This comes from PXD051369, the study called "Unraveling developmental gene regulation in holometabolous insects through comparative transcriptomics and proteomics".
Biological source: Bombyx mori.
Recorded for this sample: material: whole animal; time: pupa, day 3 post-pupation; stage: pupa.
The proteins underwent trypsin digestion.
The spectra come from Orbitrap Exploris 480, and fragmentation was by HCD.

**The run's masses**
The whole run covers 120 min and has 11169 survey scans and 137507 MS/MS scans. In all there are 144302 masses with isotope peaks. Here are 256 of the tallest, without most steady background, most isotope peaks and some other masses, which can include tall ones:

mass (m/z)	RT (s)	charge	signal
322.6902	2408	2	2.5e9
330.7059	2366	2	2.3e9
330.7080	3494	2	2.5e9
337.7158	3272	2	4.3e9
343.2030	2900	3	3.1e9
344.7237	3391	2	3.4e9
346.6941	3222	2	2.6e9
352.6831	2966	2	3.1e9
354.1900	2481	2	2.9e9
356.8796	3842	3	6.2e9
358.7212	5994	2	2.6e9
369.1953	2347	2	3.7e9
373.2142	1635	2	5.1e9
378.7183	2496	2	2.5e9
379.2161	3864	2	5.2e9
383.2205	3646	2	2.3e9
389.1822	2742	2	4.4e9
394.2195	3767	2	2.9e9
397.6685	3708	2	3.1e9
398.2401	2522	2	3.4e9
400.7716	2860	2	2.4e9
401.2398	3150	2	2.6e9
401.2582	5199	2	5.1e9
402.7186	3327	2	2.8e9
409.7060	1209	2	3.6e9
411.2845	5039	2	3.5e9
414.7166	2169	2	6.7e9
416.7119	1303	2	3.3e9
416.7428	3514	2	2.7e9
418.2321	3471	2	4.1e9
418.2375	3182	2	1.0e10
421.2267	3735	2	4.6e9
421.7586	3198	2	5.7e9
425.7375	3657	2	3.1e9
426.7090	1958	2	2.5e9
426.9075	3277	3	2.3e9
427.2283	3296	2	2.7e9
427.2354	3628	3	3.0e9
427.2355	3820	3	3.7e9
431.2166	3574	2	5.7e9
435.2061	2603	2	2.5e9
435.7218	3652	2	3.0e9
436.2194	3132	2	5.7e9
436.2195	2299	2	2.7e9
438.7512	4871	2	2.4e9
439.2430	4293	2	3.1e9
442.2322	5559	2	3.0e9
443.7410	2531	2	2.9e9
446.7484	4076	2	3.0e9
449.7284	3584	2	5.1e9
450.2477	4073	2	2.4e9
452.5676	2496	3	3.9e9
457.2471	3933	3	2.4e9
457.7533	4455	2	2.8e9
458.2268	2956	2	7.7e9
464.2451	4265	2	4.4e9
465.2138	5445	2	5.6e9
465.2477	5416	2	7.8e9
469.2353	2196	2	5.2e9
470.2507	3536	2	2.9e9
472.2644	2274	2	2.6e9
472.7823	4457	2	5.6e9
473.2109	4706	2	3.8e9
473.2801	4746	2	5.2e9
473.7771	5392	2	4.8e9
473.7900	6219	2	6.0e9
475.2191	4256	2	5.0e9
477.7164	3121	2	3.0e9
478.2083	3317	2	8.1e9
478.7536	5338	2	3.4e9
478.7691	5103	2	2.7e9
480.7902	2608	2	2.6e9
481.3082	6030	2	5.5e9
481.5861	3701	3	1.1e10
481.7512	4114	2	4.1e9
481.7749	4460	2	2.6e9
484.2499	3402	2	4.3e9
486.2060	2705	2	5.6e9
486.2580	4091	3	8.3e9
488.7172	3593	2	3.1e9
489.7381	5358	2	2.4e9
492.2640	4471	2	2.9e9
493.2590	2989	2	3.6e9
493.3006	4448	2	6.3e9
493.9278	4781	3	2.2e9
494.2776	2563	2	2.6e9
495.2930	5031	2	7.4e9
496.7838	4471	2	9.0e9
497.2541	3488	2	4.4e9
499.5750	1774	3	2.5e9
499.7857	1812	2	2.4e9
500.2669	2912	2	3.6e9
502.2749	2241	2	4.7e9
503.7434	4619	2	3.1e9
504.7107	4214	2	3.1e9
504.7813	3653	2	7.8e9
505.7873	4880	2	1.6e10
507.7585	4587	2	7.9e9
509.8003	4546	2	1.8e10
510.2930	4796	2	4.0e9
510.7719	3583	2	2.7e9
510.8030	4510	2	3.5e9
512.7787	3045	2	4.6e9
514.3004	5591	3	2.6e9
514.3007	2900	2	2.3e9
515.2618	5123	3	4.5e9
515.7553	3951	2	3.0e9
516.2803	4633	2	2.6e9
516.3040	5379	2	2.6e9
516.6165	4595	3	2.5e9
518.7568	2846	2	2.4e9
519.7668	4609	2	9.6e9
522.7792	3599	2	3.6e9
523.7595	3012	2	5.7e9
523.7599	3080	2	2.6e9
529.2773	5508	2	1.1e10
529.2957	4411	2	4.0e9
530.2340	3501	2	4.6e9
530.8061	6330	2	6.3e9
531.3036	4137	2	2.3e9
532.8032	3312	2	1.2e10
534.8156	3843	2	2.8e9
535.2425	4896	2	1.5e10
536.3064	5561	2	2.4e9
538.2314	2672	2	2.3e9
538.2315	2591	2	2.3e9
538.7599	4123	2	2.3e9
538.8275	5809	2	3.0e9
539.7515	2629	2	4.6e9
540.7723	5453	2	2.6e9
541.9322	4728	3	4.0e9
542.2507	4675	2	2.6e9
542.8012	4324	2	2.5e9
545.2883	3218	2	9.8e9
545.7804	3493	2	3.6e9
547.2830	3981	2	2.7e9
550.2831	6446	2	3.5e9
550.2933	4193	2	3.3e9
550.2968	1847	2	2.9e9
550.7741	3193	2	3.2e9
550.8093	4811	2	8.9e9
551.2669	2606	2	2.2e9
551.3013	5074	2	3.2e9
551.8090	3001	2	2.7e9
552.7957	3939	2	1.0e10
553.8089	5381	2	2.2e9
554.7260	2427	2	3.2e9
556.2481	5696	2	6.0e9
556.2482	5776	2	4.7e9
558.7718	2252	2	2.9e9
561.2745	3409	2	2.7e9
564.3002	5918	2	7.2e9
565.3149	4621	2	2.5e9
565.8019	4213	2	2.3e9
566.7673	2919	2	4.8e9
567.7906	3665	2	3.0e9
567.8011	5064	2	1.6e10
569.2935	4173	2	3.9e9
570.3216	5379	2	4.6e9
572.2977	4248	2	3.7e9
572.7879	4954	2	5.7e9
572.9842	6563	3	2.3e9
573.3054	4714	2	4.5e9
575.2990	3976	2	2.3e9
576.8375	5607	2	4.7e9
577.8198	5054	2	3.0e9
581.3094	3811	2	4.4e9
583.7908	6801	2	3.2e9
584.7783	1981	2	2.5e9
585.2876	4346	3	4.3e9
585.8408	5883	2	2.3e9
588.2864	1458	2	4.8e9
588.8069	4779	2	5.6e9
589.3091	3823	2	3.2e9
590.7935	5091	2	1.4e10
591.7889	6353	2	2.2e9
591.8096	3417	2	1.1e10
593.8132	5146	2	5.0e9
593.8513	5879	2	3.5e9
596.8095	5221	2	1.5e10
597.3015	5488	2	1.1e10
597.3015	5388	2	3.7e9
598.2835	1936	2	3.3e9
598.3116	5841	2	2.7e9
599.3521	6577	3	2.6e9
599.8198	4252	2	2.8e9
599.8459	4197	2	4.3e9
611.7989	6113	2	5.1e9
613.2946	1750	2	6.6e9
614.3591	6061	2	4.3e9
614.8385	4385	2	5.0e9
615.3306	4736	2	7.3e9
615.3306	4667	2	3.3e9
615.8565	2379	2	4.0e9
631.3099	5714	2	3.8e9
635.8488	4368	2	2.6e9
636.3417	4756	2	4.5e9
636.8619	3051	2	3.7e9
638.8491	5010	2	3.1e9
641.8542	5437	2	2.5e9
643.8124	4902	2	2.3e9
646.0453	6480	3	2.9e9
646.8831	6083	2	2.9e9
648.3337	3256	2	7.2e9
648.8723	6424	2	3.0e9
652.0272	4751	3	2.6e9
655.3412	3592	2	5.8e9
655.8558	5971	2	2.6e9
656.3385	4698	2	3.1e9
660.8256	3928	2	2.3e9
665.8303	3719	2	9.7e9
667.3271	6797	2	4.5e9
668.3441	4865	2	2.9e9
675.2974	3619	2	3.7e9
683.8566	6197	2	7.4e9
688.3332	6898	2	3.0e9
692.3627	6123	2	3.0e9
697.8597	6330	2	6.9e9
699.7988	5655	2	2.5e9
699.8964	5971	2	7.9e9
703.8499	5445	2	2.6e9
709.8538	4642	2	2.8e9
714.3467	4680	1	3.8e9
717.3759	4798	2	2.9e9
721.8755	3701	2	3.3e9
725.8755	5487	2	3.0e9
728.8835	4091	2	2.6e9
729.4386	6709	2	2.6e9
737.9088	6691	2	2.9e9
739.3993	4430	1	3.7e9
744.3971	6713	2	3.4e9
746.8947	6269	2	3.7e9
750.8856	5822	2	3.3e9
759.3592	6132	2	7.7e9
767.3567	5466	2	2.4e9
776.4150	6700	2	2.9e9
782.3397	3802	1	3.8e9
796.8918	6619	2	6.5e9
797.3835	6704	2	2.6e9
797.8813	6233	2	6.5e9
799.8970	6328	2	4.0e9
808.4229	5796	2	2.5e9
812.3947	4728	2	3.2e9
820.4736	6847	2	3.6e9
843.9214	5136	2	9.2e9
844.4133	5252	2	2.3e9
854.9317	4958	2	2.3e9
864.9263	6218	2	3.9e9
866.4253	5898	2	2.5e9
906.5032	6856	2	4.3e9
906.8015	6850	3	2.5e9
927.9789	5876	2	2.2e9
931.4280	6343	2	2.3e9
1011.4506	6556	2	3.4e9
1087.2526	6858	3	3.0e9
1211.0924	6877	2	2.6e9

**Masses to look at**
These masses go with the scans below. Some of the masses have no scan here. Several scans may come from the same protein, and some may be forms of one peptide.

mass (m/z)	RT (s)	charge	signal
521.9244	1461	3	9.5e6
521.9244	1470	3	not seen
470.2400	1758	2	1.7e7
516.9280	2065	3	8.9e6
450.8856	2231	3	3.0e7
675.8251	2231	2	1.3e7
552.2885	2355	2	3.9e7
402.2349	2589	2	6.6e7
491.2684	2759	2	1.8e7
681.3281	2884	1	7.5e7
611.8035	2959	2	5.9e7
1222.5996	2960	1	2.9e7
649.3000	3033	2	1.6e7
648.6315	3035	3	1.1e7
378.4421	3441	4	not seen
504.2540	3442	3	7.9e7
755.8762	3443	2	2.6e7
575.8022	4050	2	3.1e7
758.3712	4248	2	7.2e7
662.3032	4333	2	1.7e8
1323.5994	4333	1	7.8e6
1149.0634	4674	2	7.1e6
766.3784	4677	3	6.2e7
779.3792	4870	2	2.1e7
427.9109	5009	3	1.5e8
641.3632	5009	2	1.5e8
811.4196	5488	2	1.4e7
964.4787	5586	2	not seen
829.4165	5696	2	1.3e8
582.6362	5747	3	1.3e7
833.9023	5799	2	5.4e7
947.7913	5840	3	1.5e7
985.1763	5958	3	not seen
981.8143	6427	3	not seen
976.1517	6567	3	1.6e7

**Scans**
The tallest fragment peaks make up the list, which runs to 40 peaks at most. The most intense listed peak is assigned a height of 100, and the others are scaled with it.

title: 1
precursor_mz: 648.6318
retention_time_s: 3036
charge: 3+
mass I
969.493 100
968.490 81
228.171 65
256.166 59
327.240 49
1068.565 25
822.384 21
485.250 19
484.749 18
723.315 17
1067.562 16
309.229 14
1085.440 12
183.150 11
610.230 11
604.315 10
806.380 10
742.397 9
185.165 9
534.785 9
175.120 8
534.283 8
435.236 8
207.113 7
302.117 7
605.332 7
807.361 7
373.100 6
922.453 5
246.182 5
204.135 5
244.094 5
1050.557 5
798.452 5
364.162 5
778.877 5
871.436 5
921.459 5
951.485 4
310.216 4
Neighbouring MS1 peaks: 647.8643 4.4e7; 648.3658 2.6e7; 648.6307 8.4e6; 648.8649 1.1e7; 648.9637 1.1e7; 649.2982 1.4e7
ID: SGNENEADHNKLEDMIK
Confidence: tentative, 60%
Ions assigned: 778.877 [y13 2+]
Another precursor seems to contribute: VKVPEHMDLVK, charge 2, m/z 647.86; its peaks: 228.171 [b2], 246.182 [y2], 327.240 [b3], 605.332 [y5], 742.397 [y6], 871.436 [y7], 968.490 [y8], 1067.562 [y9]

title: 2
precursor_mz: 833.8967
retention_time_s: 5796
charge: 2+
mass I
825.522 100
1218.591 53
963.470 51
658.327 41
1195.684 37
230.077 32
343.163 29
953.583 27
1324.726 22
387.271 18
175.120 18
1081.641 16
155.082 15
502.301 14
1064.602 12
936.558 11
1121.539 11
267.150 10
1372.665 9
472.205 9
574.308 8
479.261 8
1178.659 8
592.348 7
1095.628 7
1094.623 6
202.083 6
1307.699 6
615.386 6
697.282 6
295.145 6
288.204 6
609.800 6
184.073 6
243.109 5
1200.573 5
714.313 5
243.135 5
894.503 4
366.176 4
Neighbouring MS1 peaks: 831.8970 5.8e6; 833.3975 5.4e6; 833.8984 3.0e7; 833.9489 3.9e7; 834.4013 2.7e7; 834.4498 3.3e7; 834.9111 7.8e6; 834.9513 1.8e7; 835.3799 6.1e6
ID: FFGPPGTPYEGGVWR
Confidence: good, 90%
Ions assigned: 1218.591 [y11], 963.470 [y8], 658.327 [y12 2+], 343.163 [int(EGGV)], 175.120 [y1], 1121.539 [y10], 267.150 [a2], 1372.665 [y13], 574.308 [y5], 295.145 [b2], 609.800 [y11 2+], 1200.573 [y11-H2O]

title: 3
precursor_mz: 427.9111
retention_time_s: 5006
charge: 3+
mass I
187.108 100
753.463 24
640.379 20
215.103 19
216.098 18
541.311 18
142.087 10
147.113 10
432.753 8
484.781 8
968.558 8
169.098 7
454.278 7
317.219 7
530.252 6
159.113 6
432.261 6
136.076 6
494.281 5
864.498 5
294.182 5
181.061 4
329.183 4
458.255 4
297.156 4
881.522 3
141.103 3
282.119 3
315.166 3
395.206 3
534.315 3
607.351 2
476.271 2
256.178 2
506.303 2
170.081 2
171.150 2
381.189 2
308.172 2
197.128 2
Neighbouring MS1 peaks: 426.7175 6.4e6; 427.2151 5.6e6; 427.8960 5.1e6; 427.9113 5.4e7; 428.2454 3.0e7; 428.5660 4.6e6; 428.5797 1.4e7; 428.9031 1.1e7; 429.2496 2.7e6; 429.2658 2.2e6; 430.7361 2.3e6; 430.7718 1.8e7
ID: DVVSQLVSHGIK
Confidence: firm, 99%
Ions assigned: 187.108 [a2], 753.463 [y7], 640.379 [y6], 215.103 [b2], 216.098 [int(SQ)], 541.311 [y5], 147.113 [y1], 432.753 [y8-NH3 2+], 484.781 [y9 2+], 968.558 [y9], 454.278 [y4], 317.219 [y3], 159.113 [y3 2+], 432.261 [y8-H2O 2+], 864.498 [y8-NH3], 329.183 [int(SQL)], 297.156 [int(VSQ-H2O)], 881.522 [y8], 282.119 [int(SHG)], 315.166 [int(VSQ)], 395.206 [int(SHGI)], 534.315 [y10 2+], 476.271 [y9-NH3 2+], 381.189 [int(VSHG)], 308.172 [int(HGI)]

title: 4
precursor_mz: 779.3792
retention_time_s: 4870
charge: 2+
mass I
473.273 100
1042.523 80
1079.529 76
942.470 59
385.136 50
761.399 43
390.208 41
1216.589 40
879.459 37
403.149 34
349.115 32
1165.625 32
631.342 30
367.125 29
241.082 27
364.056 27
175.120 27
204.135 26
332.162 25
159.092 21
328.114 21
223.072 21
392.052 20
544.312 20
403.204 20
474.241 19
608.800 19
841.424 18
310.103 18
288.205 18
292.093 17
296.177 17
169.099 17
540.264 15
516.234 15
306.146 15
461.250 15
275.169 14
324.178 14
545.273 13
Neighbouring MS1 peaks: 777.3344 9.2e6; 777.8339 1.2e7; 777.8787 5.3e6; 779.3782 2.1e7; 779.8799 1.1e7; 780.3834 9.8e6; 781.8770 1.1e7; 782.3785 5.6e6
ID: [+42.0106]-ESSGIYTFSAPTAGK
Confidence: good, 90%
Ions assigned: 473.273 [y5], 1042.523 [y10], 385.136 [b4-H2O], 879.459 [y9], 403.149 [b4], 631.342 [y7], 241.082 [b2-H2O], 204.135 [y2], 328.114 [b3-H2O], 544.312 [y6], 516.234 [b5], 306.146 [int(FSA)], 275.169 [y3]

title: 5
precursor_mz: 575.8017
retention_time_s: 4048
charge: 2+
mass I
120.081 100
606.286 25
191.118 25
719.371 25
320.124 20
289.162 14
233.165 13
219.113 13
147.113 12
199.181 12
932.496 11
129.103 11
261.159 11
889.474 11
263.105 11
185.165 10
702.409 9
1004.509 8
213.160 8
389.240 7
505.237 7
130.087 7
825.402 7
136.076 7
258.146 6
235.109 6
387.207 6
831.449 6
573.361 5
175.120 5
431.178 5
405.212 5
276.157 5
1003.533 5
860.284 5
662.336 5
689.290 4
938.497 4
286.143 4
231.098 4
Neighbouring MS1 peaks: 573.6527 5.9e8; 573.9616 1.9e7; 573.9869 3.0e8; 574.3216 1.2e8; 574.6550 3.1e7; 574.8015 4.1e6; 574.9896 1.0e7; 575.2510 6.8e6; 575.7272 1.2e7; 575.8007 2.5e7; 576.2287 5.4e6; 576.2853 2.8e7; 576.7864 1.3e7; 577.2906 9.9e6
ID: FATEEALLEK
Confidence: firm, 99%
Ions assigned: 120.081 [imm F], 191.118 [a2], 219.113 [b2], 147.113 [y1], 932.496 [y8], 129.103 [y1-H2O], 702.409 [y6], 389.240 [y3], 130.087 [y1-NH3], 258.146 [y2-H2O], 831.449 [y7], 573.361 [y5], 431.178 [int(ATEE)], 276.157 [y2], 1003.533 [y9], 231.098 [int(TE)]

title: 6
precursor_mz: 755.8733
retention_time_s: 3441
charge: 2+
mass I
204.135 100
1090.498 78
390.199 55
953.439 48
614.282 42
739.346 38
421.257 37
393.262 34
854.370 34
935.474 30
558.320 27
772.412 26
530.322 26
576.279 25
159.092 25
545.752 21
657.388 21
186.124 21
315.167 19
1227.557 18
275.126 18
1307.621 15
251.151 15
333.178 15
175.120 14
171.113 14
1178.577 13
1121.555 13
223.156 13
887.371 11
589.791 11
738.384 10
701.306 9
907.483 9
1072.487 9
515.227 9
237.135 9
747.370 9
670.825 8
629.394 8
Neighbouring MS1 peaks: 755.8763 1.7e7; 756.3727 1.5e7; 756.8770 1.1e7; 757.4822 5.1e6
ID: GLLHHVDYWGEGK
Confidence: firm, 99%
Ions assigned: 204.135 [y2], 1090.498 [y9], 390.199 [y4], 953.439 [y8], 614.282 [y10 2+], 739.346 [y6], 421.257 [b4], 393.262 [a4], 854.370 [y7], 935.474 [b8], 558.320 [b5], 772.412 [b7], 530.322 [a5], 576.279 [y5], 159.092 [imm W], 545.752 [y9 2+], 657.388 [b6], 186.124 [y2-H2O], 315.167 [y3-H2O], 1227.557 [y10], 275.126 [int(HH)], 1307.621 [b11], 251.151 [int(LH)], 333.178 [y3], 171.113 [b2], 1178.577 [b10], 1121.555 [b9], 223.156 [int(LH-CO)], 589.791 [b10 2+], 907.483 [a8], 1072.487 [y9-H2O], 515.227 [int(HVDY)], 237.135 [int(HV)], 747.370 [p-NH3 2+], 670.825 [y11 2+], 629.394 [a6]

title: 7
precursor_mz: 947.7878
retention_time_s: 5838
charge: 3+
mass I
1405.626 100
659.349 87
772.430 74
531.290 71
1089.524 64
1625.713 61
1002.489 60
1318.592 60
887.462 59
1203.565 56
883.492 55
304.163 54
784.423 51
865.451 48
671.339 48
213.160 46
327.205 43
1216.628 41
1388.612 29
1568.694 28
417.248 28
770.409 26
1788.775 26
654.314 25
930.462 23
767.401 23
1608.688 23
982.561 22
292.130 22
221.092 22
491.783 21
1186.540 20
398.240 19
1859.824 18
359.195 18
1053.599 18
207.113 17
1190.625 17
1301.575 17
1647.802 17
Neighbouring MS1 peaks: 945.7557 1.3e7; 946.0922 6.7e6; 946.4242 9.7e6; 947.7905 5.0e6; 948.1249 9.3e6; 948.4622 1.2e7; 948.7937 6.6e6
ID: IVNASEGLVVAYGYSDNSDDIQNLER
Confidence: firm, 99%
Ions assigned: 1405.626 [y12], 659.349 [y5], 772.430 [y6], 531.290 [y4], 1089.524 [y9], 1625.713 [y14], 1002.489 [y8], 1318.592 [y11], 887.462 [y7], 1203.565 [y10], 883.492 [b9], 304.163 [y2], 784.423 [b8], 671.339 [b7], 213.160 [b2], 327.205 [b3], 1568.694 [y13], 417.248 [y3], 1788.775 [y15], 654.314 [b7-NH3], 767.401 [b8-NH3], 1608.688 [y14-NH3], 982.561 [b10], 292.130 [int(AYG)], 221.092 [int(YG)], 1186.540 [y10-NH3], 398.240 [b4], 1859.824 [y16], 1053.599 [b11], 1301.575 [y11-NH3]

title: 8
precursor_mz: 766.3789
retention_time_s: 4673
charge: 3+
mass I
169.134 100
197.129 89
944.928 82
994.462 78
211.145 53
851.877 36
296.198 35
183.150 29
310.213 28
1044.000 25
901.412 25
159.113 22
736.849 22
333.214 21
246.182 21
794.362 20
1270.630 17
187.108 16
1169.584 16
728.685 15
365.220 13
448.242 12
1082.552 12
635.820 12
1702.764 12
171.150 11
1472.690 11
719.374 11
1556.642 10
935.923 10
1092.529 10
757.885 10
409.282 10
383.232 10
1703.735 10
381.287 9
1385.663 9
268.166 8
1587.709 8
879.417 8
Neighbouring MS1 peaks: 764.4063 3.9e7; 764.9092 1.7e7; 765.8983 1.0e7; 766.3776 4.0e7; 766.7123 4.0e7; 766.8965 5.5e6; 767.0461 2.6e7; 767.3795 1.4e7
ID: IPVVSVDDSDTSSYIRDDSVK
Confidence: firm, 99%
Ions assigned: 169.134 [int(PV-CO)], 197.129 [int(PV)], 944.928 [y17 2+], 994.462 [y18 2+], 211.145 [b2], 851.877 [y15 2+], 296.198 [int(PVV)], 183.150 [a2], 310.213 [b3], 1044.000 [y19 2+], 901.412 [y16 2+], 159.113 [int(VS-CO)], 736.849 [y13 2+], 333.214 [y3], 246.182 [y2], 794.362 [y14 2+], 1270.630 [y11], 187.108 [int(VS)], 1169.584 [y10], 728.685 [y20 3+], 448.242 [y4], 1082.552 [y9], 635.820 [y11 2+], 1472.690 [y13], 719.374 [y6], 935.923 [y17-H2O 2+], 1092.529 [y20 2+], 409.282 [b4], 383.232 [int(PVVS)], 381.287 [a4], 1385.663 [y12], 1587.709 [y14]

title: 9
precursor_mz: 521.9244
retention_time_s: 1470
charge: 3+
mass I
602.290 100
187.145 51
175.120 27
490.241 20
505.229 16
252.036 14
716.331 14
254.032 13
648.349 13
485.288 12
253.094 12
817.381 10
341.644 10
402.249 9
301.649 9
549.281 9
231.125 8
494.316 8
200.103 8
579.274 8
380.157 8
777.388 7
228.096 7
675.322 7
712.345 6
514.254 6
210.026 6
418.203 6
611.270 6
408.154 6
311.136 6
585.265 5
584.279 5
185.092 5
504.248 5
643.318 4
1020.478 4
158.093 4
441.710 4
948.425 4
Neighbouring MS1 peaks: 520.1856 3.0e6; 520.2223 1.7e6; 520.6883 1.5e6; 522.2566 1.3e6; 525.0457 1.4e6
ID: TIKHDQEYM[+15.9949]QVR
Confidence: firm, 99%
Ions assigned: 187.145 [a2], 175.120 [y1], 648.349 [y5-CH4SO], 402.249 [y3], 549.281 [y4], 579.274 [y9-CH4SO 2+], 777.388 [y6-CH4SO], 675.322 [y10 2+], 712.345 [y5], 418.203 [b7-NH3 2+], 611.270 [y9 2+], 643.318 [y10-CH4SO 2+], 1020.478 [y8-CH4SO], 158.093 [y1-NH3]

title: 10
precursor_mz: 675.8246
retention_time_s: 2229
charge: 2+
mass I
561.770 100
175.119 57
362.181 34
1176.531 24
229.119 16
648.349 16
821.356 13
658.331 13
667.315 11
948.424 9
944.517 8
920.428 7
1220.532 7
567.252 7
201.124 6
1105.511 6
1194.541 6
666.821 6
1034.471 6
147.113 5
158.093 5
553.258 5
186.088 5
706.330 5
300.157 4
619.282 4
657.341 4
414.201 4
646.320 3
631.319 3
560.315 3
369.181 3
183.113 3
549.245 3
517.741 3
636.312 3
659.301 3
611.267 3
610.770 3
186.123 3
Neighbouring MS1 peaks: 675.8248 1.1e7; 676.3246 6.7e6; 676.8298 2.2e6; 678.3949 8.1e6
ID: LDANVDRYNDR
Confidence: firm, 99%
Ions assigned: 561.770 [y9 2+], 175.119 [y1], 362.181 [y5 2+], 1176.531 [b10], 229.119 [b2], 821.356 [y6-NH3], 667.315 [p-NH3 2+], 920.428 [y7-NH3], 1220.532 [y10-NH3], 567.252 [y4], 201.124 [a2], 1105.511 [y9-NH3], 666.821 [p-H2O 2+], 1034.471 [y8-NH3], 158.093 [y1-NH3], 553.258 [y9-NH3 2+], 186.088 [int(AN)], 706.330 [y5-NH3], 300.157 [b3], 619.282 [y10 2+], 414.201 [b4], 549.245 [y4-H2O], 517.741 [y8-NH3 2+], 611.267 [b6-NH3], 610.770 [y10-NH3 2+]

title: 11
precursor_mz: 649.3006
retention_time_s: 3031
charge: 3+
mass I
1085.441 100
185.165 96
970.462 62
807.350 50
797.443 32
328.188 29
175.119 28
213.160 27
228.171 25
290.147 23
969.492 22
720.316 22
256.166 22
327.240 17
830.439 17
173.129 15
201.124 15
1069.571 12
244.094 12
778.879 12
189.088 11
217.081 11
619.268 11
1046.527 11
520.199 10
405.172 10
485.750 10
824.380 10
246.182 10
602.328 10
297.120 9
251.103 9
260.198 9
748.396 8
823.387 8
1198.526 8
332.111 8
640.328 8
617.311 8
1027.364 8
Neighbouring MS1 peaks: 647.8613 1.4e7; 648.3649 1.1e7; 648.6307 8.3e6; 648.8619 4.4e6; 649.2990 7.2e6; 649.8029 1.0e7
ID: SGNENEADHNKLEDMIK as its M+2 isotope
Confidence: tentative, 60%
Ions assigned: 778.879 [y13 2+], 260.198 [y2], 748.396 [y6]

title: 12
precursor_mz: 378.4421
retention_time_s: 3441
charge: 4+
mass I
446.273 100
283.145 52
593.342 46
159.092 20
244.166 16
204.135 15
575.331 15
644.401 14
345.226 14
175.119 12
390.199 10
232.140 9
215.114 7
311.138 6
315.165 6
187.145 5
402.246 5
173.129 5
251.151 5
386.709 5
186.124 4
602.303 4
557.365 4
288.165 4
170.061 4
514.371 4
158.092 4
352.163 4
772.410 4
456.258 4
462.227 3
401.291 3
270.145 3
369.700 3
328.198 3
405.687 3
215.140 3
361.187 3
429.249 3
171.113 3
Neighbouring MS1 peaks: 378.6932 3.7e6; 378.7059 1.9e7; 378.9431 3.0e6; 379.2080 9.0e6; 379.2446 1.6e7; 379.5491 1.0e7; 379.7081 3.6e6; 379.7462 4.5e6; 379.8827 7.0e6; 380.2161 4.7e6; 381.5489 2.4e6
The same neutral mass as scan 6, in a different charge state and at about the same time. Shared peaks include that scan's b2, b7, y2 and y4.
ID: GLLHHVDYWGEGK
Confidence: good, 90%
Ions assigned: 159.092 [imm W], 204.135 [y2], 390.199 [y4], 315.165 [y3-H2O], 386.709 [b7 2+], 186.124 [y2-H2O], 772.410 [b7], 171.113 [b2]

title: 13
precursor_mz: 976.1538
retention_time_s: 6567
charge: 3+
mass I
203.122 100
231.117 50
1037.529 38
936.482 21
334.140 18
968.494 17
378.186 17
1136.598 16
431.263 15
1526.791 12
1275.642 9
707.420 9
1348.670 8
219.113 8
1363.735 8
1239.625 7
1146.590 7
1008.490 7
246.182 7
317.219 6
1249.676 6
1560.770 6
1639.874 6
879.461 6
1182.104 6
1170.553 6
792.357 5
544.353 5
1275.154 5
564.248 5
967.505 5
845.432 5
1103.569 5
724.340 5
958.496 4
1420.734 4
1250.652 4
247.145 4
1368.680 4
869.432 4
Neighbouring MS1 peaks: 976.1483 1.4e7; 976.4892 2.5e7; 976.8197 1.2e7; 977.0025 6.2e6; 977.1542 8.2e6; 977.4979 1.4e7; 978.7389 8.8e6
ID: MVFADASSINNHLYNLVTGGDYINAVK
Confidence: firm, 99%
Ions assigned: 203.122 [a2], 231.117 [b2], 1037.529 [y10], 936.482 [y9], 334.140 [int(FAD)], 378.186 [b3], 1136.598 [y11], 431.263 [y4], 1526.791 [y14], 1348.670 [y25 2+], 219.113 [int(FA)], 1363.735 [y13], 1239.625 [y23 2+], 1146.590 [y21 2+], 246.182 [y2], 317.219 [y3], 1249.676 [y12], 1639.874 [y15], 879.461 [y8], 1182.104 [y22 2+], 544.353 [y5], 564.248 [b5], 247.145 [int(VF)]

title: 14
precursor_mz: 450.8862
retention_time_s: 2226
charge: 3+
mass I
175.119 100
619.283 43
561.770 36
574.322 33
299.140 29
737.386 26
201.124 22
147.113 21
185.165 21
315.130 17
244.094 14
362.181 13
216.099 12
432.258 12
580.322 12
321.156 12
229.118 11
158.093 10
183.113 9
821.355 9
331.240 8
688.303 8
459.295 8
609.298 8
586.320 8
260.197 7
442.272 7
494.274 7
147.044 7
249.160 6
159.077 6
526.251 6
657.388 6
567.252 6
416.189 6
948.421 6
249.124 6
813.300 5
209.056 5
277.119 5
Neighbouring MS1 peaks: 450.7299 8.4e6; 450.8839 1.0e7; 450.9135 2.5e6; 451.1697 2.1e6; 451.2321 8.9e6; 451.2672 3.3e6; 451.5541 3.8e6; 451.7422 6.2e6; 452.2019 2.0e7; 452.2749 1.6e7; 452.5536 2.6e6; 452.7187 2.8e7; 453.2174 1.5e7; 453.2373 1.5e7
The same neutral mass as scan 10, in a different charge state and at about the same time. Shared peaks include that scan's b2, y1, y4, y5 2+, y9 2+ and y10 2+.
ID: LDANVDRYNDR
Confidence: firm, 99%
Ions assigned: 175.119 [y1], 619.283 [y10 2+], 561.770 [y9 2+], 201.124 [a2], 362.181 [y5 2+], 229.118 [b2], 158.093 [y1-NH3], 821.355 [y6-NH3], 526.251 [y8 2+], 567.252 [y4]

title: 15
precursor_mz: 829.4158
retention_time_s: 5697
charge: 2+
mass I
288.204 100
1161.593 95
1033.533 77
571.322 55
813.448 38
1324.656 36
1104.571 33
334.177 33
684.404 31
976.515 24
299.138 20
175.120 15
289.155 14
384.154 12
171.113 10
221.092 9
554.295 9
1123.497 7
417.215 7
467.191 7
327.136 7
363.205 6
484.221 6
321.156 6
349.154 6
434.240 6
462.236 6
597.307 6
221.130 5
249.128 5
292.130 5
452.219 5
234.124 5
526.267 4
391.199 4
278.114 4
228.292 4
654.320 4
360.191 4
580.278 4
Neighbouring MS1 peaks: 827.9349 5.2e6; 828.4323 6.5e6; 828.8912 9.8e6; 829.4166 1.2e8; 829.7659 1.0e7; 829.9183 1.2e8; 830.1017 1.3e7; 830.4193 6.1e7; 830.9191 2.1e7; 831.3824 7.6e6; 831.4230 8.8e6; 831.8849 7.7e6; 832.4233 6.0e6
ID: GLYYGAGYELPADLR
Confidence: firm, 99%
Ions assigned: 288.204 [y2], 1161.593 [y11], 1033.533 [y9], 571.322 [y5], 813.448 [y7], 1324.656 [y12], 1104.571 [y10], 334.177 [b3], 684.404 [y6], 976.515 [y8], 299.138 [int(YY-CO)], 175.120 [y1], 384.154 [int(YYG)], 171.113 [b2], 221.092 [int(YG)], 554.295 [y5-NH3], 327.136 [int(YY)], 349.154 [int(YGAG)], 292.130 [int(YGA)], 654.320 [y12-NH3 2+]

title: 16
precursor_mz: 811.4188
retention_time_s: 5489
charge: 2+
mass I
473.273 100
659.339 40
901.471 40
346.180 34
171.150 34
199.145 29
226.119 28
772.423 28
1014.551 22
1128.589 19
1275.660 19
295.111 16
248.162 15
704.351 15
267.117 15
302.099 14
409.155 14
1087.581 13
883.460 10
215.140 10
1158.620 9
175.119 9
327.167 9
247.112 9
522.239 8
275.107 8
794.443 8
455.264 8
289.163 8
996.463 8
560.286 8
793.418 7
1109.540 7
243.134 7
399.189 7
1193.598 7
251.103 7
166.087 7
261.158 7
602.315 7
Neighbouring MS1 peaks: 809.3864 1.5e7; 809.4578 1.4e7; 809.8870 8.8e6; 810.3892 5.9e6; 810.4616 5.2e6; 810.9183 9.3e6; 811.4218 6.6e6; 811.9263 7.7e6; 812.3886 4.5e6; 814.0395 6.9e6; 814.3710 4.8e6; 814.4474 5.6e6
ID: VVM[+15.9949]FNLEIGEPQTK as its M+1 isotope
Confidence: firm, 99%
Ions assigned: 473.273 [y4], 659.339 [y6], 901.471 [y8], 346.180 [b3], 171.150 [a2], 199.145 [b2], 226.119 [int(PQ)], 772.423 [y7], 1014.551 [y9], 1128.589 [y10], 1275.660 [y11], 295.111 [int(M[+15.9949]F)], 248.162 [y2], 267.117 [int(M[+15.9949]F-CO)], 409.155 [int(M[+15.9949]FN)], 883.460 [y8-H2O], 215.140 [int(LE-CO)], 327.167 [int(PQT)], 247.112 [int(VM[+15.9949])], 522.239 [int(M[+15.9949]FNL)], 455.264 [y4-H2O], 243.134 [int(LE)], 602.315 [y5]

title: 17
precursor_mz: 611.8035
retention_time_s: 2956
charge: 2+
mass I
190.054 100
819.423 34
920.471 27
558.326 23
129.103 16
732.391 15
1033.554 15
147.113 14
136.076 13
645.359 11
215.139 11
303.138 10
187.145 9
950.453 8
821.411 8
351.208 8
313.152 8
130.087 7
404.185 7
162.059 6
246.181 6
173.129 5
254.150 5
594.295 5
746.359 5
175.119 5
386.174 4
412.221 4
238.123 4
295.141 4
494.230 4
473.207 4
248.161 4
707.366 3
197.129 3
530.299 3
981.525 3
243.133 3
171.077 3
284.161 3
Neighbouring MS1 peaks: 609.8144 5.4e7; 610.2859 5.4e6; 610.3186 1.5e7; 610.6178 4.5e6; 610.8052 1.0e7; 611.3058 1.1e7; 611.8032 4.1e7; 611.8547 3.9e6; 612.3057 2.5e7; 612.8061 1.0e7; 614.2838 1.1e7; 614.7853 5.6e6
ID: [+42.0106]-M[+15.9949]LTSSSPSQVK
Confidence: firm, 99%
Ions assigned: 190.054 [b1], 819.423 [y8], 920.471 [y9], 558.326 [y5], 129.103 [y1-H2O], 732.391 [y7], 1033.554 [y10], 147.113 [y1], 645.359 [y6], 215.139 [int(LT)], 303.138 [b2], 187.145 [int(LT-CO)], 313.152 [int(PSQ)], 130.087 [y1-NH3], 404.185 [b3], 162.059 [a1], 246.181 [y2], 386.174 [b3-H2O], 412.221 [int(PSQV)], 295.141 [int(PSQ-H2O)], 473.207 [b4-H2O], 197.129 [int(LT-H2O)]

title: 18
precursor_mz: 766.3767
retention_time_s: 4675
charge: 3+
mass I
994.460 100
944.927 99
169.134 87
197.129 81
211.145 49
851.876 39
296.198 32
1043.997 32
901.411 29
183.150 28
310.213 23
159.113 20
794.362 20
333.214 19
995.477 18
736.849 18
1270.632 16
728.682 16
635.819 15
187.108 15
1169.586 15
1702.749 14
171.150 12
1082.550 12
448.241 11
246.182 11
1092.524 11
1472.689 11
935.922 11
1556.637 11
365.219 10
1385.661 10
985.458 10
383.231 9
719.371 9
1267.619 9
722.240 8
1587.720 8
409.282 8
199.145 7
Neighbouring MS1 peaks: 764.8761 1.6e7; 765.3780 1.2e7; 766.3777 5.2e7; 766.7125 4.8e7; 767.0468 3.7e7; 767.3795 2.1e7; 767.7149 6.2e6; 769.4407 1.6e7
The same precursor as scan 8 and at about the same time. Shared peaks include that scan's y14 2+, y15 2+, y16 2+, y17 2+, y18 2+, y19 2+, y20 2+ and y20 3+.
ID: IPVVSVDDSDTSSYIRDDSVK
Confidence: firm, 99%
Ions assigned: 994.460 [y18 2+], 944.927 [y17 2+], 169.134 [int(PV-CO)], 197.129 [int(PV)], 211.145 [b2], 851.876 [y15 2+], 296.198 [int(PVV)], 1043.997 [y19 2+], 901.411 [y16 2+], 183.150 [a2], 310.213 [b3], 159.113 [int(VS-CO)], 794.362 [y14 2+], 333.214 [y3], 736.849 [y13 2+], 1270.632 [y11], 728.682 [y20 3+], 635.819 [y11 2+], 187.108 [int(VS)], 1169.586 [y10], 1702.749 [y15], 171.150 [int(VV-CO)], 1082.550 [y9], 448.241 [y4], 246.182 [y2], 1092.524 [y20 2+], 1472.689 [y13], 935.922 [y17-H2O 2+], 1385.661 [y12], 985.458 [y18-H2O 2+], 383.231 [int(PVVS)], 719.371 [y6], 1587.720 [y14], 409.282 [b4], 199.145 [int(VV)]

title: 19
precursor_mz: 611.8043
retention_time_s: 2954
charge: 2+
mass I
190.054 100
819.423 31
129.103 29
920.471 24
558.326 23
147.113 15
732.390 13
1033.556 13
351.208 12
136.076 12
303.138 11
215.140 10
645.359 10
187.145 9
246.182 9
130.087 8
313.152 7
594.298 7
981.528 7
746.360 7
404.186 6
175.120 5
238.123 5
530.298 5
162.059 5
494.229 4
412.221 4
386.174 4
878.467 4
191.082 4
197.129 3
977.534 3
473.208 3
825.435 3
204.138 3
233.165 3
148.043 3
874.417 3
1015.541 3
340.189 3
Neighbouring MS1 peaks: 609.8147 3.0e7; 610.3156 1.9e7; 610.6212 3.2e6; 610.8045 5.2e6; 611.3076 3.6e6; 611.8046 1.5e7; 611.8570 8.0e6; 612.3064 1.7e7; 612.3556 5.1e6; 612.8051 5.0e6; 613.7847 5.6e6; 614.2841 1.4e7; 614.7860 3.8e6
Same precursor as scan 17 and at about the same time. Recurring here: that scan's y1, y2, y5, y6, y7, y8, y9 and y10.
ID: [+42.0106]-M[+15.9949]LTSSSPSQVK
Confidence: firm, 99%
Ions assigned: 190.054 [b1], 819.423 [y8], 129.103 [y1-H2O], 920.471 [y9], 558.326 [y5], 147.113 [y1], 732.390 [y7], 1033.556 [y10], 303.138 [b2], 215.140 [int(LT)], 645.359 [y6], 187.145 [int(LT-CO)], 246.182 [y2], 130.087 [y1-NH3], 313.152 [int(PSQ)], 404.186 [b3], 162.059 [a1], 412.221 [int(PSQV)], 386.174 [b3-H2O], 197.129 [int(LT-H2O)], 473.208 [b4-H2O], 1015.541 [y10-H2O], 340.189 [b3-CH4SO]
Another precursor seems to contribute: KLGVTESYVVK, charge 2, m/z 611.86; its peaks: 825.435 [y7], 878.467 [b8], 977.534 [b9], 981.528 [y9]

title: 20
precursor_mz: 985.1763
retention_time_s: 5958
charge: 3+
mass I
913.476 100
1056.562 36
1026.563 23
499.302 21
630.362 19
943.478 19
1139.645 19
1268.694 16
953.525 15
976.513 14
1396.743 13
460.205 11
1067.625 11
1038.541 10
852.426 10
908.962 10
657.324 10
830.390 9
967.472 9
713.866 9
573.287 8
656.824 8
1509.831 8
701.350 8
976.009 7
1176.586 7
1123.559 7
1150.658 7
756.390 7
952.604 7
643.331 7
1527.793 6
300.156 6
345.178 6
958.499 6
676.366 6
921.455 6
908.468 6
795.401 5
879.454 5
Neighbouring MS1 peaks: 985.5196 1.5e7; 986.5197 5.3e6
ID: RVFADASSINNHLYNLVTGGDYINAVK as its M+2 isotope
Confidence: speculative, 35%
Other candidates: RVFADASSIN[+0.9840]NHLYNLVTGGDYINAVK as its M+1 isotope (speculative, 10%); RVFADASSINN[+0.9840]HLYNLVTGGDYINAVK as its M+1 isotope (speculative, 5%); RVFADASSINNHLYN[+0.9840]LVTGGDYINAVK as its M+1 isotope (speculative, 5%)
The extra dalton could be deamidation or an isotope peak.
Ions assigned (first sequence): 908.962 [b16 2+ M+1], 657.324 [b12 2+ M+1], 656.824 [b12 2+], 643.331 [b6-NH3], 908.468 [b16 2+], 879.454 [y8]

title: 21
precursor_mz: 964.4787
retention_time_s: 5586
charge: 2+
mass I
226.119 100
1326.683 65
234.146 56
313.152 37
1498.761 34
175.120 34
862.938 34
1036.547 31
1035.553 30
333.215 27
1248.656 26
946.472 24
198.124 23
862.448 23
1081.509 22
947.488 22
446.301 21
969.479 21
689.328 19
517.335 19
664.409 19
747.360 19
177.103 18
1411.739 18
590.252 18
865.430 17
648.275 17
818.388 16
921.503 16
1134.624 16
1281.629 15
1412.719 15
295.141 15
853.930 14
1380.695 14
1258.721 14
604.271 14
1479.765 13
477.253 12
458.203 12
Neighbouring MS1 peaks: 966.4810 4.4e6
ID: GFPQSYNVNEQFALVSK
Confidence: firm, 99%
Ions assigned: 234.146 [y2], 313.152 [int(PQS)], 1498.761 [y13], 1035.553 [y9], 333.215 [y3], 1248.656 [y11], 862.448 [y15 2+], 446.301 [y4], 689.328 [int(PQSYNV)], 517.335 [y5], 664.409 [y6], 177.103 [a2], 1411.739 [y12], 921.503 [y8], 1134.624 [y10], 295.141 [int(PQS-H2O)], 853.930 [y15-NH3 2+]

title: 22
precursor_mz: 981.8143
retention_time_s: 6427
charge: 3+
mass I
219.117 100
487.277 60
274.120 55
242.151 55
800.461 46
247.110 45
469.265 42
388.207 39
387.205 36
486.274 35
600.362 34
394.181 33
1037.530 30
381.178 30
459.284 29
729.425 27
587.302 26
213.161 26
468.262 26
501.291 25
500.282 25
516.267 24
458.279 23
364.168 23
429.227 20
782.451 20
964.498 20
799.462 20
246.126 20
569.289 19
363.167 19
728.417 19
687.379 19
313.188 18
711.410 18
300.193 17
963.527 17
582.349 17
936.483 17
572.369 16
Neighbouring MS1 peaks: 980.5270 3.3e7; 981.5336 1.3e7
ID: M[+15.9949]VFADASSINNHLYN[+0.9840]LVTGGDYINAVK
Confidence: speculative, 20%
Other candidates: M[+15.9949]VFADASSINN[+0.9840]HLYNLVTGGDYINAVK (speculative, 20%); M[+15.9949]VFADASSIN[+0.9840]NHLYNLVTGGDYINAVK (speculative, 15%); M[+15.9949]VFADASSINNHLYNLVTGGDYINAVK as its M+1 isotope (speculative, 5%)
The extra dalton could be deamidation or an isotope peak.
Ions assigned (first sequence): 219.117 [a2], 247.110 [b2], 394.181 [b3], 1037.530 [y10], 300.193 [y3-NH3], 936.483 [y9]

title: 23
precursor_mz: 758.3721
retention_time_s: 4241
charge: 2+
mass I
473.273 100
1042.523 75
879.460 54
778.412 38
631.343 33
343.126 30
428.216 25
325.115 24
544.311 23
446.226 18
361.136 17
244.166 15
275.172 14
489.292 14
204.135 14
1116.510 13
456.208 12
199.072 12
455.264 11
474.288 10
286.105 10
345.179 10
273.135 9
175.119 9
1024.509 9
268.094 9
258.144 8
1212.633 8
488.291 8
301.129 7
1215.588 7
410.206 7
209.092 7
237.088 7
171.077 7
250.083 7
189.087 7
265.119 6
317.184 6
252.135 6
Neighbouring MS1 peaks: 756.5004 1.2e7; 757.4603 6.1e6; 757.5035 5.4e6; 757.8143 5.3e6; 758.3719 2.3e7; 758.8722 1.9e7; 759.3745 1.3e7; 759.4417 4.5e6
Against scan 4, this peptide measures about 42.01 Da lighter. Shared peaks include that scan's y2, y3, y5, y6, y7, y9 and y10. Moved by the same mass: scan 4's b4 to 361.136.
ID: ESSGIYTFSAPTAGK
Confidence: firm, 99%
Ions assigned: 473.273 [y5], 1042.523 [y10], 879.460 [y9], 778.412 [y8], 631.343 [y7], 343.126 [b4-H2O], 544.311 [y6], 361.136 [b4], 275.172 [y3], 204.135 [y2], 456.208 [b5-H2O], 199.072 [b2-H2O], 455.264 [y5-H2O], 286.105 [b3-H2O], 345.179 [int(SSGI)], 1024.509 [y10-H2O], 258.144 [y3-NH3], 1212.633 [y12], 189.087 [a2], 265.119 [int(YT)]

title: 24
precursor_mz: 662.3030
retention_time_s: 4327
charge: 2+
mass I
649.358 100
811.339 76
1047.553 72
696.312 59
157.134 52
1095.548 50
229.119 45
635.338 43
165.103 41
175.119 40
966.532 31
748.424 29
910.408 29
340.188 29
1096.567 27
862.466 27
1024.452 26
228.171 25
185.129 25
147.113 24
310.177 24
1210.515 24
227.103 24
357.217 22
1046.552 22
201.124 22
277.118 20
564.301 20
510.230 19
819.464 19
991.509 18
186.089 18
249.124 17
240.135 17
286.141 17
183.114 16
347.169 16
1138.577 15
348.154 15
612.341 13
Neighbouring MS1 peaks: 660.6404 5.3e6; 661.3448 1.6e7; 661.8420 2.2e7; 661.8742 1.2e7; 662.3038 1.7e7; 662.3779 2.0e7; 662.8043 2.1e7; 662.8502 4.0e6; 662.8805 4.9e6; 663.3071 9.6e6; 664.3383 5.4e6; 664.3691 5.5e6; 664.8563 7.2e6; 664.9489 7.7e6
ID: LDANVDWYGDR
Confidence: firm, 99%
Ions assigned: 811.339 [y6], 696.312 [y5], 229.119 [b2], 175.119 [y1], 910.408 [y7], 1024.452 [y8], 1210.515 [y10], 201.124 [a2], 510.230 [y4], 347.169 [y3]
Another precursor seems to contribute: VKEFAVPEIYK, charge 2, m/z 661.88; its peaks: 147.113 [y1], 228.171 [b2], 310.177 [y2], 357.217 [b3], 649.358 [y5], 748.424 [y6], 819.464 [y7], 966.532 [y8]

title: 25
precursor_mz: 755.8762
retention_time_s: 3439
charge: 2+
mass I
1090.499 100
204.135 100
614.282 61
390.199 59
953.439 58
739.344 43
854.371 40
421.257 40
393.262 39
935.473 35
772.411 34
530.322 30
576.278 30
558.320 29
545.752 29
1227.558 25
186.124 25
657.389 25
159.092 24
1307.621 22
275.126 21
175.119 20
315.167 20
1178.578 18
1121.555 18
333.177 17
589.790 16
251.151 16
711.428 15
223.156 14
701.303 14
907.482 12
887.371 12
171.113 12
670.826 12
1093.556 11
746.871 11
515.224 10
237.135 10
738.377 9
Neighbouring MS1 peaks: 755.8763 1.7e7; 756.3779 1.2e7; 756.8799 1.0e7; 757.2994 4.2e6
The same neutral mass as scan 12, at another charge and at about the same time. Recurring here: that scan's b2, b7, y2 and y4.
ID: GLLHHVDYWGEGK
Confidence: firm, 99%
Ions assigned: 1090.499 [y9], 204.135 [y2], 614.282 [y10 2+], 390.199 [y4], 953.439 [y8], 739.344 [y6], 854.371 [y7], 421.257 [b4], 393.262 [a4], 935.473 [b8], 772.411 [b7], 530.322 [a5], 576.278 [y5], 558.320 [b5], 545.752 [y9 2+], 1227.558 [y10], 186.124 [y2-H2O], 657.389 [b6], 159.092 [imm W], 1307.621 [b11], 275.126 [int(HH)], 315.167 [y3-H2O], 1178.578 [b10], 1121.555 [b9], 333.177 [y3], 589.790 [b10 2+], 251.151 [int(LH)], 223.156 [int(LH-CO)], 907.482 [a8], 171.113 [b2], 670.826 [y11 2+], 1093.556 [a9], 746.871 [p-H2O 2+], 515.224 [int(HVDY)], 237.135 [int(HV)]

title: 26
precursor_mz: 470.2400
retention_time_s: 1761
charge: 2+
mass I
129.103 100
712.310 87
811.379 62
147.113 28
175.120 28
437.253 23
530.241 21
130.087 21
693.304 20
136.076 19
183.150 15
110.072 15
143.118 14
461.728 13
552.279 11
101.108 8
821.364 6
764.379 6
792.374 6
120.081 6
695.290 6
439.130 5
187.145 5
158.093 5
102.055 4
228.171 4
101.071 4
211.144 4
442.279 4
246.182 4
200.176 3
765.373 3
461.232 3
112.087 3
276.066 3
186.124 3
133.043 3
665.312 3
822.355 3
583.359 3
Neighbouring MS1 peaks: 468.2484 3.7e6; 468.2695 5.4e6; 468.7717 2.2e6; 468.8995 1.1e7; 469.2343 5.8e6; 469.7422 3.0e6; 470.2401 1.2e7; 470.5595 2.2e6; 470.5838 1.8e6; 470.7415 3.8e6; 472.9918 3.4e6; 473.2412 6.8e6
ID: KVC[+57.0215]DYVR
Confidence: firm, 99%
Ions assigned: 712.310 [y5], 811.379 [y6], 175.120 [y1], 437.253 [y3], 136.076 [imm Y], 461.728 [p-NH3 2+], 552.279 [y4], 101.108 [a1], 695.290 [y5-NH3], 439.130 [int(C[+57.0215]DY)], 158.093 [y1-NH3], 228.171 [b2], 211.144 [b2-NH3], 200.176 [a2], 461.232 [p-H2O 2+], 112.087 [imm R-NH3], 276.066 [int(C[+57.0215]D)], 133.043 [imm C(cam)]

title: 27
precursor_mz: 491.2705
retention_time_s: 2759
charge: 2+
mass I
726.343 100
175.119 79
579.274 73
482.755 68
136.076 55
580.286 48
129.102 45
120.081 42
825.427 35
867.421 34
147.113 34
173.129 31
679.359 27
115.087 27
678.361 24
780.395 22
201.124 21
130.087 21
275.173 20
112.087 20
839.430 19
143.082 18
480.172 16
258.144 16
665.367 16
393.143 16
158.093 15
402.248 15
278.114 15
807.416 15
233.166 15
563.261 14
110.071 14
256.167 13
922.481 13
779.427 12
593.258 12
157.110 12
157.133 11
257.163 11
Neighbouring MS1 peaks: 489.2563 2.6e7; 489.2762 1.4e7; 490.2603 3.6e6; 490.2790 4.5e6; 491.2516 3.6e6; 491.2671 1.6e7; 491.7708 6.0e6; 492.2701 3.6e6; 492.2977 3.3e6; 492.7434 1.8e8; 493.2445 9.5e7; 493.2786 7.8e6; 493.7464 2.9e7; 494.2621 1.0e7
ID: RFFEVQR
Confidence: good, 90%
Ions assigned: 175.119 [y1], 482.755 [p-NH3 2+], 580.286 [b4], 120.081 [imm F], 825.427 [y6], 679.359 [b5], 678.361 [y5], 112.087 [imm R-NH3], 158.093 [y1-NH3], 402.248 [y3], 807.416 [b6], 563.261 [b4-NH3], 779.427 [a6], 157.110 [y1-H2O]

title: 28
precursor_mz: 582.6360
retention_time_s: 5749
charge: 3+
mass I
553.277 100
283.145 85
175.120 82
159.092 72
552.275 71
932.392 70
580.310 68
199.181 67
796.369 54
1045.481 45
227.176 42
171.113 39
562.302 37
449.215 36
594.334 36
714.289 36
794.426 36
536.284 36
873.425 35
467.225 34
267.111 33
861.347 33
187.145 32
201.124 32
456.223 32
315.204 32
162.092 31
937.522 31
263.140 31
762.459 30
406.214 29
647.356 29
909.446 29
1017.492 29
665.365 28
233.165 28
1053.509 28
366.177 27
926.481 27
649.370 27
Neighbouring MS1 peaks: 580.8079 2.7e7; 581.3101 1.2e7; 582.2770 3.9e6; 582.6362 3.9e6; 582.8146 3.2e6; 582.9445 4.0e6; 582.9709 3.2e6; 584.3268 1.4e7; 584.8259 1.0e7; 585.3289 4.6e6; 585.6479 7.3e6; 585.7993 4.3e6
ID: HEVTILSGLNEFC[+57.0215]VK
Confidence: firm, 99%
Ions assigned: 553.277 [y4], 580.310 [b5], 796.369 [y6], 562.302 [b5-H2O], 449.215 [b4-H2O], 467.225 [b4], 267.111 [b2], 406.214 [y3], 909.446 [y7], 1053.509 [y9], 366.177 [b3]

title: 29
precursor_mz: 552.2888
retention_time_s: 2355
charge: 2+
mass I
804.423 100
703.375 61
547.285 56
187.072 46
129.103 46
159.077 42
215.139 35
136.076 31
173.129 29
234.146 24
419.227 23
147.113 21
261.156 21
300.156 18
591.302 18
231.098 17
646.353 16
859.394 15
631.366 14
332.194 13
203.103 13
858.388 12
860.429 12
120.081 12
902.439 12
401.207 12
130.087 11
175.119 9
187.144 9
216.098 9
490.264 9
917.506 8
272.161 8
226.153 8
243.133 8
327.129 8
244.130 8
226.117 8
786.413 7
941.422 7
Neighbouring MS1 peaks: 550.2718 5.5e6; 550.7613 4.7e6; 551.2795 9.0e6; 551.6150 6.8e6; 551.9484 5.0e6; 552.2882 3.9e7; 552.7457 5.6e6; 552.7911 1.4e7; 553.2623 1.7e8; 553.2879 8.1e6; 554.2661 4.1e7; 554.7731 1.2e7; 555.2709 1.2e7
ID: DAITGVGASANK
Confidence: firm, 99%
Ions assigned: 804.423 [y9], 703.375 [y8], 547.285 [y6], 187.072 [b2], 129.103 [y1-H2O], 159.077 [a2], 215.139 [int(IT)], 419.227 [y4], 147.113 [y1], 261.156 [y2], 300.156 [b3], 646.353 [y7], 332.194 [y3], 401.207 [b4], 130.087 [y1-NH3], 187.144 [int(IT-CO)], 216.098 [int(GAS)], 490.264 [y5], 917.506 [y10], 272.161 [a3], 244.130 [y2-NH3], 786.413 [y9-H2O]

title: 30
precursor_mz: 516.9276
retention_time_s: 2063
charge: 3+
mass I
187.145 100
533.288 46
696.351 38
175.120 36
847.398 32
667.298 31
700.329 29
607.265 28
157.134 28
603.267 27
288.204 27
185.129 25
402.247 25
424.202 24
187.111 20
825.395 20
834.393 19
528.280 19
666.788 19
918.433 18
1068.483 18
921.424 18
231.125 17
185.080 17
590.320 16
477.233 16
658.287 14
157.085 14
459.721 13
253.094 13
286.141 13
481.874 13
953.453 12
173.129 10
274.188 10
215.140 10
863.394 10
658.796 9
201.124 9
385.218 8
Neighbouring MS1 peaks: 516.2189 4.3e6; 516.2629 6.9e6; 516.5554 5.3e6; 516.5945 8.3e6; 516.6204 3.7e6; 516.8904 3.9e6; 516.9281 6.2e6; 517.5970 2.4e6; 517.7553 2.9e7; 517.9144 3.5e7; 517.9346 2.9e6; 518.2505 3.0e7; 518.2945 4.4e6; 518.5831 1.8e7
ID: TIKHDQEYMQVR as its M+1 isotope
Confidence: firm, 99%
Ions assigned: 187.145 [a2], 533.288 [y4], 696.351 [y5], 175.120 [y1], 402.247 [y3], 825.395 [y6], 1068.483 [y8], 477.233 [y7 2+], 253.094 [int(HD)], 953.453 [y7], 274.188 [y2], 215.140 [b2], 385.218 [y3-NH3]

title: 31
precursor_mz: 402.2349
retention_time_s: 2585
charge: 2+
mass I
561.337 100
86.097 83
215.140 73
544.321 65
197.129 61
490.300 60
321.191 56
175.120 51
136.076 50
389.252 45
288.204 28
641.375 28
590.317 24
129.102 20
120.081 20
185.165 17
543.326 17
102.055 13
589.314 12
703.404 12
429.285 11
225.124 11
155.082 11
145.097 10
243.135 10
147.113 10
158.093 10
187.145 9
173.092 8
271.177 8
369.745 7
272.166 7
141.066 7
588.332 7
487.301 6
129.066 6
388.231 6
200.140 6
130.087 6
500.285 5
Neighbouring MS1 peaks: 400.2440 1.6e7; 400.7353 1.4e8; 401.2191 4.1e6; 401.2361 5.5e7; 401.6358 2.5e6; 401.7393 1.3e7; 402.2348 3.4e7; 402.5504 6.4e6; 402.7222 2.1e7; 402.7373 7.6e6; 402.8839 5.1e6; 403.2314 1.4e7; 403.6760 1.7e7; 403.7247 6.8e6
ID: ELATTLR
Confidence: good, 95%
Ions assigned: 561.337 [y5], 86.097 [imm L/I], 215.140 [a2], 490.300 [y4], 175.120 [y1], 389.252 [y3], 288.204 [y2], 543.326 [y5-H2O], 102.055 [a1], 225.124 [b2-H2O], 155.082 [int(AT-H2O)], 145.097 [int(AT-CO)], 243.135 [b2], 158.093 [y1-NH3], 173.092 [int(AT)], 271.177 [y2-NH3], 272.166 [y5-H2O 2+]

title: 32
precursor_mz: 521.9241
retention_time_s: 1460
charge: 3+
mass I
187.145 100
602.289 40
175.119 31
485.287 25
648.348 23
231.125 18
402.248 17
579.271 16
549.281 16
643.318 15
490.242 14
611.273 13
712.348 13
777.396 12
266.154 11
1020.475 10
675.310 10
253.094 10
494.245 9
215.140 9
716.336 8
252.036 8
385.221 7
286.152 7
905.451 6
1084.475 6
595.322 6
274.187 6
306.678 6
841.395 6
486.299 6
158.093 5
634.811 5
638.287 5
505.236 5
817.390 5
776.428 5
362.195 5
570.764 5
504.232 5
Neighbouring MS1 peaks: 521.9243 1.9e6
Same precursor as scan 9 and at about the same time. The peaks in common include scan 9's y1, y3, y4, y5, y9 2+ and y10 2+.
ID: TIKHDQEYM[+15.9949]QVR
Confidence: firm, 99%
Ions assigned: 187.145 [a2], 175.119 [y1], 485.287 [y4-CH4SO], 648.348 [y5-CH4SO], 402.248 [y3], 579.271 [y9-CH4SO 2+], 549.281 [y4], 643.318 [y10-CH4SO 2+], 611.273 [y9 2+], 712.348 [y5], 777.396 [y6-CH4SO], 1020.475 [y8-CH4SO], 675.310 [y10 2+], 253.094 [int(HD)], 215.140 [b2], 385.221 [y3-NH3], 905.451 [y7-CH4SO], 1084.475 [y8], 595.322 [b5], 274.187 [y2], 841.395 [y6], 158.093 [y1-NH3], 362.195 [b6 2+]

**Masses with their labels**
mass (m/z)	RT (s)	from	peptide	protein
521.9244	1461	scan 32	TIKHDQEYM[+15.9949]QVR	GOLD domain-containing protein (A0A8R1WLI1)
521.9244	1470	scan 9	TIKHDQEYM[+15.9949]QVR	GOLD domain-containing protein (A0A8R1WLI1)
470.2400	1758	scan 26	KVC[+57.0215]DYVR	Ubiquitin-conjugating enzyme E2 H (A0A8R2AMB8)
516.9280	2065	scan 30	TIKHDQEYMQVR as its M+1 isotope	GOLD domain-containing protein (A0A8R1WLI1)
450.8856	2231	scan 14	LDANVDRYNDR	a variant or close relative of 30K protein 13 (Q2PQU4)
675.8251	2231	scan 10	LDANVDRYNDR	a variant or close relative of 30K protein 13 (Q2PQU4)
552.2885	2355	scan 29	DAITGVGASANK	Ubiquitin-conjugating enzyme E2 H (A0A8R2AMB8)
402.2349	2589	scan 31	ELATTLR	GOLD domain-containing protein (A0A8R1WLI1)
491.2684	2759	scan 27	RFFEVQR	GOLD domain-containing protein (A0A8R1WLI1)
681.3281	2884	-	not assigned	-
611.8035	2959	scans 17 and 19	[+42.0106]-M[+15.9949]LTSSSPSQVK	a variant or close relative of 30K protein 13 (Q2PQU4)
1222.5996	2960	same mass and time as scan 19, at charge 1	[+42.0106]-M[+15.9949]LTSSSPSQVK	a variant or close relative of 30K protein 13 (Q2PQU4)
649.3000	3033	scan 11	SGNENEADHNKLEDMIK as its M+2 isotope (uncertain)	GOLD domain-containing protein (A0A8R1WLI1), if the peptide is right
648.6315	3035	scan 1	SGNENEADHNKLEDMIK (uncertain)	GOLD domain-containing protein (A0A8R1WLI1), if the peptide is right
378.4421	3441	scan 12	GLLHHVDYWGEGK	a variant or close relative of 30K protein 13 (Q2PQU4)
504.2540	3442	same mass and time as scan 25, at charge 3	GLLHHVDYWGEGK	a variant or close relative of 30K protein 13 (Q2PQU4)
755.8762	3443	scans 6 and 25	GLLHHVDYWGEGK	a variant or close relative of 30K protein 13 (Q2PQU4)
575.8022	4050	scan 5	FATEEALLEK	Ubiquitin-conjugating enzyme E2 H (A0A8R2AMB8)
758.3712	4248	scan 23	ESSGIYTFSAPTAGK	GOLD domain-containing protein (A0A8R1WLI1)
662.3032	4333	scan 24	LDANVDWYGDR	a variant or close relative of 30K protein 13 (Q2PQU4)
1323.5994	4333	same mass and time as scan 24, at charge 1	LDANVDWYGDR	a variant or close relative of 30K protein 13 (Q2PQU4)
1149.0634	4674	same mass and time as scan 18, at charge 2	IPVVSVDDSDTSSYIRDDSVK	a variant or close relative of 30K protein 13 (Q2PQU4)
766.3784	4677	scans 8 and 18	IPVVSVDDSDTSSYIRDDSVK	a variant or close relative of 30K protein 13 (Q2PQU4)
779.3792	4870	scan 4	[+42.0106]-ESSGIYTFSAPTAGK	GOLD domain-containing protein (A0A8R1WLI1)
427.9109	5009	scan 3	DVVSQLVSHGIK	a variant or close relative of 30K protein 13 (Q2PQU4)
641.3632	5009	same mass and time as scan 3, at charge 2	DVVSQLVSHGIK	a variant or close relative of 30K protein 13 (Q2PQU4)
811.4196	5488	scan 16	VVM[+15.9949]FNLEIGEPQTK as its M+1 isotope	GOLD domain-containing protein (A0A8R1WLI1)
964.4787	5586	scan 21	GFPQSYNVNEQFALVSK	a variant or close relative of 30K protein 13 (Q2PQU4)
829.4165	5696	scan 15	GLYYGAGYELPADLR	a variant or close relative of 30K protein 13 (Q2PQU4)
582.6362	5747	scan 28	HEVTILSGLNEFC[+57.0215]VK	Ubiquitin-conjugating enzyme E2 H (A0A8R2AMB8)
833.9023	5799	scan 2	FFGPPGTPYEGGVWR	Ubiquitin-conjugating enzyme E2 H (A0A8R2AMB8)
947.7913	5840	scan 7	IVNASEGLVVAYGYSDNSDDIQNLER	a variant or close relative of 30K protein 13 (Q2PQU4)
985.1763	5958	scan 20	RVFADASSINNHLYNLVTGGDYINAVK as its M+2 isotope (only a guess)	a variant or close relative of 30K protein 13 (Q2PQU4), if the peptide is right
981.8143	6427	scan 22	M[+15.9949]VFADASSINNHLYN[+0.9840]LVTGGDYINAVK (only a guess)	a variant or close relative of 30K protein 13 (Q2PQU4), if the peptide is right
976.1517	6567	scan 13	MVFADASSINNHLYNLVTGGDYINAVK	a variant or close relative of 30K protein 13 (Q2PQU4)

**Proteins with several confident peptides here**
- Scans 2, 5, 26, 28 and 29: 5 peptides of Ubiquitin-conjugating enzyme E2 H (A0A8R2AMB8). These scans cover residues 23-52, 140-146 and 148-169 of its 195 residues.
- Scans 3, 6, 7, 8, 10, 12, 13, 14, 15, 17, 18, 19, 21, 24 and 25: 10 peptides of 30K protein 13 (692790, Q2PQU4) or of its close relatives. Scans 20 and 22 may belong here too.
- Scans 4, 9, 16, 23, 27, 30, 31 and 32: 5 peptides of GOLD domain-containing protein (101737070, A0A8R1WLI1). These scans cover residues 78-92, 108-121, 139-157 and 196-202 of its 204 residues. Scans 1 and 11 may belong here too.